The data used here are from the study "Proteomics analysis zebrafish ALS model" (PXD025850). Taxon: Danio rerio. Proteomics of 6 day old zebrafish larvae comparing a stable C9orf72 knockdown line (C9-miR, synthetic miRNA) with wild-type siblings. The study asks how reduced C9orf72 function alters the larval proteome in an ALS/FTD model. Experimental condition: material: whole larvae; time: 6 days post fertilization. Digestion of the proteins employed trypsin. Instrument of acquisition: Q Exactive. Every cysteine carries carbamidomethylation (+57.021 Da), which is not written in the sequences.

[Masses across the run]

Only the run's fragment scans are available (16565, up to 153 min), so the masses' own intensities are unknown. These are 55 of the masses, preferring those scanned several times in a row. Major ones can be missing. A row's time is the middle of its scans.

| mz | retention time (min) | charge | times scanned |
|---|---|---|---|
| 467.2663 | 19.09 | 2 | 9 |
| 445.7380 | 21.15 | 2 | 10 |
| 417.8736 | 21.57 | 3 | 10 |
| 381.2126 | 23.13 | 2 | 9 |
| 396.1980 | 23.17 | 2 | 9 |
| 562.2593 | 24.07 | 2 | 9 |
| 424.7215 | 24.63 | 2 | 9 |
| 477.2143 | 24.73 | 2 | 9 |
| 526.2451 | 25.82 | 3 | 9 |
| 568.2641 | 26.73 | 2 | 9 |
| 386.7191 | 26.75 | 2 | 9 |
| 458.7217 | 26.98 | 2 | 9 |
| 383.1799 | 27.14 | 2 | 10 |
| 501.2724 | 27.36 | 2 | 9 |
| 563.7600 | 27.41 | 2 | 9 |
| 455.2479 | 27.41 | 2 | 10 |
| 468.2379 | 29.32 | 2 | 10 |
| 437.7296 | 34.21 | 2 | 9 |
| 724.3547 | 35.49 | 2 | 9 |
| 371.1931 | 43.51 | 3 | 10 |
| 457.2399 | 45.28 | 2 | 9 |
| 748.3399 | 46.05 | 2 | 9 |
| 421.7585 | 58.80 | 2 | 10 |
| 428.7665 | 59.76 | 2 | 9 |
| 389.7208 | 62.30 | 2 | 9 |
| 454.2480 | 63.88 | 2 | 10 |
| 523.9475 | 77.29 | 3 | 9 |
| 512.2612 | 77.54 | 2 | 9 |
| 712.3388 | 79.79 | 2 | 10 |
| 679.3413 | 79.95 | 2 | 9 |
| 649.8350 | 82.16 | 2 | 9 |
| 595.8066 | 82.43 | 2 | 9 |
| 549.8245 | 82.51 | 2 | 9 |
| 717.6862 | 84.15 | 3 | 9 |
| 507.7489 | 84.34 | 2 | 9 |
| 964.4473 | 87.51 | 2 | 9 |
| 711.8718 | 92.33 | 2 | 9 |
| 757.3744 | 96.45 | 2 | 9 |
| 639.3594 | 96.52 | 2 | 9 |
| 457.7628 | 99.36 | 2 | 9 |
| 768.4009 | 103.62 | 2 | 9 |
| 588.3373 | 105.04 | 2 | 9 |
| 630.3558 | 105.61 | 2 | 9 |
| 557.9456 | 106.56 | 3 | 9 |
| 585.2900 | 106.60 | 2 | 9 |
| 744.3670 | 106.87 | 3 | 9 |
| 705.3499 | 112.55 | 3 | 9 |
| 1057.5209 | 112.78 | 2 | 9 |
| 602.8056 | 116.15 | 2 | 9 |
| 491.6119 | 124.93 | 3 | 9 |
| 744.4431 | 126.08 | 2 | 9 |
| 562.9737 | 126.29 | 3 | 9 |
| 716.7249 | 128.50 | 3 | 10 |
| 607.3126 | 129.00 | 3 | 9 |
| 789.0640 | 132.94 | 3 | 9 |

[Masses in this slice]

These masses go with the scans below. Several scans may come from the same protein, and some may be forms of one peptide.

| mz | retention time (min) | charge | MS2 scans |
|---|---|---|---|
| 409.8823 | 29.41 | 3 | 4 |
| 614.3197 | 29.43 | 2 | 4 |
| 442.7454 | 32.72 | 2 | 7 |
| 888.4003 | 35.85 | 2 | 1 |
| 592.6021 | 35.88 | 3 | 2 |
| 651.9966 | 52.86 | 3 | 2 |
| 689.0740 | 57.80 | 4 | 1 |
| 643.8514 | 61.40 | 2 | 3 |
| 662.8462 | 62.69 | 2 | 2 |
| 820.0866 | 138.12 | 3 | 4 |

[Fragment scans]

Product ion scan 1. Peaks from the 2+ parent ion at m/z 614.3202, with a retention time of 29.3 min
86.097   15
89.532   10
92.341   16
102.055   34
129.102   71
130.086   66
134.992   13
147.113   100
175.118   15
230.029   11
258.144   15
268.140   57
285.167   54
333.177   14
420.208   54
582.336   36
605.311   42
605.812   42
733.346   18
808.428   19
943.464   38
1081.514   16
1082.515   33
Fragment annotation:
- y1 +K, 147.113
- y3 +GE, 333.177
- y4 +S, 420.208
- y7 +SPE, 733.346
- y9 +PI, 943.464
- b2 +QR, 285.167
- b5 +PIS, 582.336
- b7 +PE, 808.428
- b10 +SGE, 1081.514
- y1-H2O, 129.102
- y1-NH3, 130.086
- y2-H2O, 258.144
- b2-NH3, 268.140
- prec-H2O++, 605.311
- prec-NH3++, 605.812
- imm. L/I, 86.097
- imm. E, 102.055
Assignment: QRPISPESGEK
Reliability: high
From: Cell division control protein 42 homolog (cdc42l, Q7ZUQ1)

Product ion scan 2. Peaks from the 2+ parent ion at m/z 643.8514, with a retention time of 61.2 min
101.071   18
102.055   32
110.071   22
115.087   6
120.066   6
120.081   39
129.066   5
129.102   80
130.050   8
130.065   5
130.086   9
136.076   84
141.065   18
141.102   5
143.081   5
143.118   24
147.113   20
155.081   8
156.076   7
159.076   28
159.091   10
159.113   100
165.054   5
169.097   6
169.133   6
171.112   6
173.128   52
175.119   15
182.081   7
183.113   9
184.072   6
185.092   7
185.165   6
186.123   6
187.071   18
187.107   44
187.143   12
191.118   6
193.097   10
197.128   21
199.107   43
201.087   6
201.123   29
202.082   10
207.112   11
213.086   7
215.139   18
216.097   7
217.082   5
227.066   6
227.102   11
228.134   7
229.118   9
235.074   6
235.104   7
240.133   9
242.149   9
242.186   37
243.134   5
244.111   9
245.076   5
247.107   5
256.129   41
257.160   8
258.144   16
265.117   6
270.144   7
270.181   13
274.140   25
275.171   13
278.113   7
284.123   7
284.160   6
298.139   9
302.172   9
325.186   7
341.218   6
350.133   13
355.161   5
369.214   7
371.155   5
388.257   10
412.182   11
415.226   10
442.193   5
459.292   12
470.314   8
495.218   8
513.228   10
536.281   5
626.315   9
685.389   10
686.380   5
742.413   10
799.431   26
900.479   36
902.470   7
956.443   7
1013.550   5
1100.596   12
Fragment annotation:
- y1 +K, 147.113
- y2 +Q, 275.171
- y3 +I, 388.257
- y4 +A, 459.292
- y6 +PE, 685.389
- y7 +G, 742.413
- y8 +G, 799.431
- y9 +T, 900.479
- y11 +SI, 1100.596
- b2 +SV, 187.107
- b3 +S, 274.140
- y1-H2O, 129.102
- y1-NH3, 130.086
- y2-H2O, 257.160
- y2-NH3, 258.144
- b2-H2O, 169.097
- b3-H2O, 256.129
- b4-H2O, 369.214
- a2, 159.113
- TGG internal, 216.097
- GPE internal, 284.123
- SIT-H2O internal, 284.160
- PEA internal, 298.139
- SIT internal, 302.172
- GPEA internal, 355.161
- imm. Q, 101.071
- imm. E, 102.055
Assignment: SVSITGGPEAIQK
Reliability: high
From: Far upstream element-binding protein 2 (khsrp, A0A8M1ND02)

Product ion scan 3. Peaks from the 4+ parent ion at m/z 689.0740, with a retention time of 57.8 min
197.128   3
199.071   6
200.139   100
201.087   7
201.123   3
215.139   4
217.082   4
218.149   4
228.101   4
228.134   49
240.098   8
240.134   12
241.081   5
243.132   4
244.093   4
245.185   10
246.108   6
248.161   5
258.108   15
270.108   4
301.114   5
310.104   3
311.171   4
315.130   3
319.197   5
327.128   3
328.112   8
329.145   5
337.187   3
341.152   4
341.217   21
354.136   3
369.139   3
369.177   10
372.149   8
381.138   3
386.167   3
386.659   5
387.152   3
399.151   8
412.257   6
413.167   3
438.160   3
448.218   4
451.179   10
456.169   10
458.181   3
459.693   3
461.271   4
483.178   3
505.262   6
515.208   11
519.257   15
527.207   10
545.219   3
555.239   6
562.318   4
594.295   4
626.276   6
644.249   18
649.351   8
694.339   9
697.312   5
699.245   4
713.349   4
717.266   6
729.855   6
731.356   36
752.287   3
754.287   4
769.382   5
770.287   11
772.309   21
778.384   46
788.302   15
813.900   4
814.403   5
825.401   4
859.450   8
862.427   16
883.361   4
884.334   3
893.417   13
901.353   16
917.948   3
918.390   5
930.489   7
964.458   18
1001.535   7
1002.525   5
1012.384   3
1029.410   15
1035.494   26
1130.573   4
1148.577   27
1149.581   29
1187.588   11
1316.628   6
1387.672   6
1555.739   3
Fragment annotation:
- y2 +TK, 248.161
- y3 +A, 319.197
- y5 +GE, 505.262
- y7 +PE, 731.356
- y8 +K, 859.450
- y9 +A, 930.489
- y10 +A, 1001.535
- y11 +E, 1130.573
- y12 +G, 1187.588
- y12++, 594.295
- y13 +E, 1316.628
- y14 +A, 1387.672
- y14++, 694.339
- y15++ +A, 729.855
- y16++ +P, 778.384
- y16+++, 519.257
- y17++ +A, 813.900
- y18++ +P, 862.427
- b2 +ES, 217.082
- b6, 545.219
- b8 +GD, 717.266
- b9 +A, 788.302
- y7-H2O, 713.349
- y16-H2O++, 769.382
- y19-H2O++, 917.948
- b2-H2O, 199.071
- b3-H2O, 328.112
- b4-H2O, 399.151
- b5-H2O, 456.169
- b6-H2O, 527.207
- b9-H2O, 770.287
- EAG-H2O internal, 240.098
- APA internal, 240.134
- AGD internal, 244.093
- EAG internal, 258.108
- GAGD internal, 301.114
- APAA internal, 311.171
- AGDA internal, 315.130
- EAGA internal, 329.145
- PAPA internal, 337.187
- PAAE internal, 369.177
- AEGE internal, 387.152
- PEGE internal, 413.167
- PAAEGE internal, 555.239
- y17++ 13C, 814.403
Assignment: ESEAGAGDAIEPAPAAEGEAAKPEGEATK
Reliability: high
From: MARCKS-related protein 1-B (marcksl1b, Q6NWH2)

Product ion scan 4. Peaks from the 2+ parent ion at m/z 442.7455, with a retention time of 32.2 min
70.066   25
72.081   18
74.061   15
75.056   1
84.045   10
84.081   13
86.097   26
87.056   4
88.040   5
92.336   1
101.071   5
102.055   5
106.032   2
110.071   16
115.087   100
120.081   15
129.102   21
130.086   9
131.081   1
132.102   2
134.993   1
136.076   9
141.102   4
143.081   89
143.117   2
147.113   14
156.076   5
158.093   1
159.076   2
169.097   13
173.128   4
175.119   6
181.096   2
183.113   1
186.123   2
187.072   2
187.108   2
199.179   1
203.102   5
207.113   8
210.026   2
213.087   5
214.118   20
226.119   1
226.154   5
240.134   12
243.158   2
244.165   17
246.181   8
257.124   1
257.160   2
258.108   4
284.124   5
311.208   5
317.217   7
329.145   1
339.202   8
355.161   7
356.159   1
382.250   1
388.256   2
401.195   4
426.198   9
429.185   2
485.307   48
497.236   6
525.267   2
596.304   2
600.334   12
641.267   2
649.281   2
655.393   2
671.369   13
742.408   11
Fragment annotation:
- y1 +K, 147.113
- y2 +V, 246.181
- y3 +A, 317.217
- y4 +A, 388.256
- y5 +P, 485.307
- y5++, 243.158
- y6 +D, 600.334
- y7 +A, 671.369
- y8 +A, 742.408
- b2 +AA, 143.081
- b3 +A, 214.118
- b6 +ADP, 497.236
- y1-H2O, 129.102
- y1-NH3, 130.086
- a2, 115.087
- a3, 186.123
- PA-CO internal, 141.102
- AD-CO internal, 159.076
- PA internal, 169.097
- AD internal, 187.072
- DP internal, 213.087
- PAA internal, 240.134
- AAD internal, 258.108
- ADP internal, 284.124
- AAAD internal, 329.145
- PAAV internal, 339.202
- AADP internal, 355.161
- imm. P, 70.066
- imm. V, 72.081
- imm. K-NH3, 84.081
- imm. D, 88.040
Assignment: AAAADPAAVK
Reliability: high
From: MARCKS-related protein 1-B (marcksl1b, Q6NWH2)

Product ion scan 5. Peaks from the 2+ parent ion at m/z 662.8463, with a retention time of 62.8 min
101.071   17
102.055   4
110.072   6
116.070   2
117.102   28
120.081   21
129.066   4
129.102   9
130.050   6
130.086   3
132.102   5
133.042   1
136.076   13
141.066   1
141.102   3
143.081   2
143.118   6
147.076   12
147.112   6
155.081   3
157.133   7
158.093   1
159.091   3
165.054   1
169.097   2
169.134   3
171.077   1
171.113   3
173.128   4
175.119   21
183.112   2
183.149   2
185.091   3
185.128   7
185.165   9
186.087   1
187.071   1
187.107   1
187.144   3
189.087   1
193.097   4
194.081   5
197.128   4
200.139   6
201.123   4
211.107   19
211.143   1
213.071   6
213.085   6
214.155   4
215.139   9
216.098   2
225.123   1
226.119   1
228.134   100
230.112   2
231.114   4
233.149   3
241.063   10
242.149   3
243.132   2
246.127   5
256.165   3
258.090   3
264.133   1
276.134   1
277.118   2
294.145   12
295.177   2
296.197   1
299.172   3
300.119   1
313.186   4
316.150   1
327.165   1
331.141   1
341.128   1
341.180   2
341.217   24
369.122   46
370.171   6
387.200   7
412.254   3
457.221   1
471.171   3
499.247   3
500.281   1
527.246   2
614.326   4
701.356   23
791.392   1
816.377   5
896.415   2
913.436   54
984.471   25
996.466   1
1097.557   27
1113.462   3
Fragment annotation:
- y1 +R, 175.119
- y3 +PD, 387.200
- y4 +L, 500.281
- y6 +GG, 614.326
- y7 +S, 701.356
- y8 +D, 816.377
- y9 +P, 913.436
- y9++, 457.221
- y10 +A, 984.471
- y11 +I, 1097.557
- b2 +VQ, 228.134
- b3 +I, 341.217
- b4 +A, 412.254
- y1-NH3, 158.093
- y3-NH3, 370.171
- y9-NH3, 896.415
- b2-NH3, 211.107
- a2, 200.139
- AP-CO internal, 141.102
- GL-CO internal, 143.118
- IA-CO internal, 157.133
- AP internal, 169.097
- GL internal, 171.113
- LP-CO internal, 183.149
- PD-CO internal, 185.091
- IA internal, 185.128
- LP internal, 211.143
- PD internal, 213.085
- QI-CO internal, 214.155
- QI internal, 242.149
- PDS internal, 300.119
- QIA internal, 313.186
- PDSGGL internal, 527.246
- imm. Q, 101.071
Assignment: VQIAPDSGGLPDR
Reliability: high
From: Far upstream element-binding protein 2 (khsrp, A0A8M1ND02)

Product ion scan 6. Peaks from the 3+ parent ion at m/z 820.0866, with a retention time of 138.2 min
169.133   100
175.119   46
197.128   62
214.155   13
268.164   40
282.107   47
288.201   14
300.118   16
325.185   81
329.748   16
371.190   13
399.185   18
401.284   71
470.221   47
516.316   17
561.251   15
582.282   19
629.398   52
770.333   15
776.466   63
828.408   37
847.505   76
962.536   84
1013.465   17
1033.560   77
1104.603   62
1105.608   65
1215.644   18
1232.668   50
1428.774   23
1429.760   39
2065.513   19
Fragment annotation:
- y1 +R, 175.119
- y2 +I, 288.201
- y3 +L, 401.284
- y4 +D, 516.316
- y5 +L, 629.398
- y6 +F, 776.466
- y7 +A, 847.505
- y8 +D, 962.536
- y9 +A, 1033.560
- y10 +A, 1104.603
- y11 +Q, 1232.668
- y13 +PV, 1428.774
- b3 +DSP, 300.118
- b4 +V, 399.185
- b5 +A, 470.221
- y11-NH3, 1215.644
- b3-H2O, 282.107
- b9-H2O, 770.333
- a4, 371.190
- PV-CO internal, 169.133
- PV internal, 197.128
- PVA internal, 268.164
- PVQ internal, 325.185
- y10 13C, 1105.608
Assignment: DSPVASSGSIEPVQAADAFLDLIR
Reliability: high
From: Amino acid transporter (slc1a6, A0A8M3AXC7)

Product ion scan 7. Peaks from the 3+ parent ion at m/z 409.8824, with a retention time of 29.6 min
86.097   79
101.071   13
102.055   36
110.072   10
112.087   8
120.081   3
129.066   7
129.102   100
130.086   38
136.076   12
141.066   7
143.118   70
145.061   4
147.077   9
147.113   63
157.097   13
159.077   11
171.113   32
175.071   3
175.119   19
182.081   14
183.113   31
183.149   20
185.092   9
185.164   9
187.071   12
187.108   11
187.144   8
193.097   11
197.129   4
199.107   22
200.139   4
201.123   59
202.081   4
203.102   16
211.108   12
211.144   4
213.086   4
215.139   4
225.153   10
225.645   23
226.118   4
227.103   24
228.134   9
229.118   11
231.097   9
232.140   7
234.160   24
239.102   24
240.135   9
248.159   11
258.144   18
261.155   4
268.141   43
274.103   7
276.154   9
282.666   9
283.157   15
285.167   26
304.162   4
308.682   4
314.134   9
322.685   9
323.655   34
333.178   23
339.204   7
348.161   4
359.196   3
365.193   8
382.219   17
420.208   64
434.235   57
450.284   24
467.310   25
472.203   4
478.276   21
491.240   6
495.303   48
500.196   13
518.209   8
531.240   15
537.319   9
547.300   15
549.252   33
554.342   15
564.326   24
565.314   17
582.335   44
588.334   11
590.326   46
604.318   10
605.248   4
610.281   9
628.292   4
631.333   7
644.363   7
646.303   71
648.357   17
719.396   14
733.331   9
The same neutral mass as scan 1, in a different charge state and at about the same time. Recurring here: scan 1's b2, b5, y1, y3, y4 and y7.
Fragment annotation:
- y1 +K, 147.113
- y2 +E, 276.154
- y3 +G, 333.178
- y4 +S, 420.208
- y5 +E, 549.252
- y6 +P, 646.303
- y6++, 323.655
- y7 +S, 733.331
- b2 +QR, 285.167
- b3 +P, 382.219
- b4 +I, 495.303
- b5 +S, 582.335
- y1-H2O, 129.102
- y1-NH3, 130.086
- y2-H2O, 258.144
- y5-H2O, 531.240
- y6-H2O, 628.292
- b2-NH3, 268.141
- b3-NH3, 365.193
- b4-NH3, 478.276
- b5-H2O, 564.326
- b5-NH3, 565.314
- b5-H2O++, 282.666
- b5-NH3++, 283.157
- a1, 101.071
- a4, 467.310
- a5, 554.342
- SG internal, 145.061
- SP-CO internal, 157.097
- GE-CO internal, 159.077
- IS-H2O internal, 183.113
- PI-CO internal, 183.149
- SP internal, 185.092
- GE internal, 187.071
- PE-CO internal, 199.107
- IS internal, 201.123
- PI internal, 211.144
- PE internal, 227.103
- ESG internal, 274.103
- SPE internal, 314.134
- PESGE internal, 500.196
- imm. L/I, 86.097
- imm. E, 102.055
- imm. R-NH3, 112.087
Assignment: QRPISPESGEK
Reliability: high
From: Cell division control protein 42 homolog (cdc42l, Q7ZUQ1)

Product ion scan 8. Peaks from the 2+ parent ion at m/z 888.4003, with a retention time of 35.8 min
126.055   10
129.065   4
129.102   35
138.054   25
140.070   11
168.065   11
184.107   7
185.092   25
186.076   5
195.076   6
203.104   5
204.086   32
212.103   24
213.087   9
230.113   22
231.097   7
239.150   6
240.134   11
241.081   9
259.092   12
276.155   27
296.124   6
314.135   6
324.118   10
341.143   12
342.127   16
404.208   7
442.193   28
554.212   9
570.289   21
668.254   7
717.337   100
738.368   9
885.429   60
Fragment annotation:
- y2 +KE, 276.155
- y3 +Q, 404.208
- y6 +PSE, 717.337
- y8 +PA, 885.429
- b2 +QT, 230.113
- b2-H2O, 212.103
- b2-NH3, 213.087
- b3-H2O, 341.143
- b3-NH3, 342.127
- PS internal, 185.092
- TE-CO internal, 203.104
- TE internal, 231.097
- EE-H2O internal, 241.081
- EE internal, 259.092
- PSE-H2O internal, 296.124
- PSE internal, 314.135
- PSEQ internal, 442.193
- PSEQK internal, 570.289
Assignment: QTEETNSTPAPSEQKE
Reliability: fairly high
From: MARCKS-related protein 1-B (marcksl1b, Q6NWH2)

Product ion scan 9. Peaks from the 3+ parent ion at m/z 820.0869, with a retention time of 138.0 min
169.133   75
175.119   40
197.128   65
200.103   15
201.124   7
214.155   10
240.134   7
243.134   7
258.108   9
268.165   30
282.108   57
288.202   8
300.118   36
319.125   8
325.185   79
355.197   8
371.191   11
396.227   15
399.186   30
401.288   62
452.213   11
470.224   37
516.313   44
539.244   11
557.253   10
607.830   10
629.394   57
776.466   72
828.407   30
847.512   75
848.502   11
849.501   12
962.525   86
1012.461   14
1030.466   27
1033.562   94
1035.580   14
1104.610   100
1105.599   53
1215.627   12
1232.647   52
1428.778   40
Same precursor as scan 6 and at about the same time. Shared peaks include scan 6's y5, y6, y7, y8, y9, y10, y11 and y13.
Fragment annotation:
- y1 +R, 175.119
- y2 +I, 288.202
- y3 +L, 401.288
- y4 +D, 516.313
- y5 +L, 629.394
- y6 +F, 776.466
- y7 +A, 847.512
- y8 +D, 962.525
- y9 +A, 1033.562
- y10 +A, 1104.610
- y11 +Q, 1232.647
- y13 +PV, 1428.778
- b3 +DSP, 300.118
- b4 +V, 399.186
- b5 +A, 470.224
- b6 +S, 557.253
- b11, 1030.466
- y11-NH3, 1215.627
- y11-H2O++, 607.830
- b3-H2O, 282.108
- b5-H2O, 452.213
- b6-H2O, 539.244
- b11-H2O, 1012.461
- a4, 371.191
- PV-CO internal, 169.133
- PV internal, 197.128
- QA internal, 200.103
- SI internal, 201.124
- IE internal, 243.134
- AAD internal, 258.108
- PVA internal, 268.165
- SSGS internal, 319.125
- PVQ internal, 325.185
- SPVA internal, 355.197
Assignment: DSPVASSGSIEPVQAADAFLDLIR
Reliability: high
From: Amino acid transporter (slc1a6, A0A8M3AXC7)

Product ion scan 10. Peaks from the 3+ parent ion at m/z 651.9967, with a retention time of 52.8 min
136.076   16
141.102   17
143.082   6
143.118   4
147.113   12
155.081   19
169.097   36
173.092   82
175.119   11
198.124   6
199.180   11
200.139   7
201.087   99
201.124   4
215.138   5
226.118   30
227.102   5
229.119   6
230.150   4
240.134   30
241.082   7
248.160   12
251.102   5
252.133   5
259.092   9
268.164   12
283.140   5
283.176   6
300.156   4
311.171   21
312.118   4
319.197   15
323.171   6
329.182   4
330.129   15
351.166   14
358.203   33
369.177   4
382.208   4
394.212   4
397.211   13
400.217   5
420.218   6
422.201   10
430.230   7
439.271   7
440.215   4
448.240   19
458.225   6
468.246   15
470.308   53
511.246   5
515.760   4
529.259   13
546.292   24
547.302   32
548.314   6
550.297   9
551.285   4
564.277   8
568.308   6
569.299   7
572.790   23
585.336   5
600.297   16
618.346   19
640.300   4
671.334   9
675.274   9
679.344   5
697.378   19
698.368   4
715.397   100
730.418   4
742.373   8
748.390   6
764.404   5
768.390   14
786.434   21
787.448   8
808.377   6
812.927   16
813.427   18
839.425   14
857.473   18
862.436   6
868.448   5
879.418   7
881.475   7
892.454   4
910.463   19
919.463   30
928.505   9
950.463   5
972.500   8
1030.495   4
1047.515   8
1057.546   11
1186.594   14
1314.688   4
Fragment annotation:
- y1 +K, 147.113
- y2 +T, 248.160
- y3 +A, 319.197
- y4 +E, 448.240
- y6 +AV, 618.346
- y7 +P, 715.397
- y7++, 358.203
- y8 +A, 786.434
- y9 +A, 857.473
- y10 +A, 928.505
- y11 +E, 1057.546
- y12 +E, 1186.594
- y13 +K, 1314.688
- y16++ +AAA, 764.404
- y17++ +P, 812.927
- b2 +AE, 201.087
- b3 +E, 330.129
- b8, 768.390
- y2-H2O, 230.150
- y4-H2O, 430.230
- y7-NH3, 698.368
- y18-H2O++, 868.448
- b3-H2O, 312.118
- b9-H2O, 879.418
- b9-H2O++, 440.215
- a2, 173.092
- PA-CO internal, 141.102
- AA internal, 143.082
- PA internal, 169.097
- AK internal, 200.139
- VE-CO internal, 201.124
- EP internal, 227.102
- VE internal, 229.119
- PAA internal, 240.134
- EE-H2O internal, 241.082
- EE internal, 259.092
- PAV internal, 268.164
- AVE internal, 300.156
- PAAA internal, 311.171
- AKE internal, 329.182
- EPAA internal, 369.177
- PAVE internal, 397.211
- AAKE internal, 400.217
- AKEE internal, 458.225
- PAVEA internal, 468.246
- PAAAKE internal, 568.308
- y17++ 13C, 813.427
Assignment: AEEPAAAKEEAAAPAVEATK
Reliability: high
From: MARCKS-related protein 1-B (marcksl1b, Q6NWH2)

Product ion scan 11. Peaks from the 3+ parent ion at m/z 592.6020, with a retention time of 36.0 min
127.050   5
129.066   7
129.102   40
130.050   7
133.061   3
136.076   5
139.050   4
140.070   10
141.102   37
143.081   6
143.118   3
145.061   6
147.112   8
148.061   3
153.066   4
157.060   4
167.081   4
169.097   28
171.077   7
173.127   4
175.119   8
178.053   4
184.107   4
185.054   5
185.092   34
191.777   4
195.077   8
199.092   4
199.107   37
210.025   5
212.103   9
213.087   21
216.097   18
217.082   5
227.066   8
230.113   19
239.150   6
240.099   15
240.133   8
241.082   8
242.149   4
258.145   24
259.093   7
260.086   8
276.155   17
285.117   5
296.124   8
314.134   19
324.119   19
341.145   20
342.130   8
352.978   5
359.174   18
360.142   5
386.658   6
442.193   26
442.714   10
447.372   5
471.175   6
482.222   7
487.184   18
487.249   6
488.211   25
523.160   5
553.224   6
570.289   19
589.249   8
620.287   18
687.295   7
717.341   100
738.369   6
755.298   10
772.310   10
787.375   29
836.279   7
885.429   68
The same neutral mass as scan 8, at another charge and at about the same time. Shared peaks include scan 8's b2, y2, y6 and y8.
Fragment annotation:
- y1 +E, 148.061
- y2 +K, 276.155
- y5 +SEQ, 620.287
- y6 +P, 717.341
- y6++, 359.174
- y8 +PA, 885.429
- b2 +QT, 230.113
- b5 +EET, 589.249
- y1-H2O, 130.050
- y2-H2O, 258.145
- b2-H2O, 212.103
- b2-NH3, 213.087
- b3-H2O, 341.145
- b3-NH3, 342.130
- b4-NH3, 471.175
- b7-H2O, 772.310
- PSE-H2O internal, 296.124
- PSE internal, 314.134
- TEE internal, 360.142
- PSEQ internal, 442.193
- PAPSE internal, 482.222
- PSEQK internal, 570.289
Assignment: QTEETNSTPAPSEQKE
Reliability: fairly high
From: MARCKS-related protein 1-B (marcksl1b, Q6NWH2)

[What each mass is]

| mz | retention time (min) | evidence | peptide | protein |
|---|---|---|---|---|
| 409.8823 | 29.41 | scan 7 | QRPISPESGEK | cdc42l |
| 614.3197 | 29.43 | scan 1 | QRPISPESGEK | cdc42l |
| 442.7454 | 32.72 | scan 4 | AAAADPAAVK | marcksl1b |
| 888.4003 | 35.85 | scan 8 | QTEETNSTPAPSEQKE | marcksl1b |
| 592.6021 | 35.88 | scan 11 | QTEETNSTPAPSEQKE | marcksl1b |
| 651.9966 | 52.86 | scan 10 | AEEPAAAKEEAAAPAVEATK | marcksl1b |
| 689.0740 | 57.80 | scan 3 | ESEAGAGDAIEPAPAAEGEAAKPEGEATK | marcksl1b |
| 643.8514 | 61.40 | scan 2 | SVSITGGPEAIQK | khsrp |
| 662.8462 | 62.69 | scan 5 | VQIAPDSGGLPDR | khsrp |
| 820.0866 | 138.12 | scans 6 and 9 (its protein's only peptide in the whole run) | DSPVASSGSIEPVQAADAFLDLIR | slc1a6 (rests on one peptide) |

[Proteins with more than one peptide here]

- Scans 2 and 5: 2 peptides of Far upstream element-binding protein 2 (khsrp, A0A8M1ND02). These scans cover residues 140-165 of its 666 residues.
- Scans 3, 4, 8, 10 and 11: 4 peptides of MARCKS-related protein 1-B (marcksl1b, Q6NWH2). These scans cover residues 16-25, 60-88 and 172-207 of its 207 residues.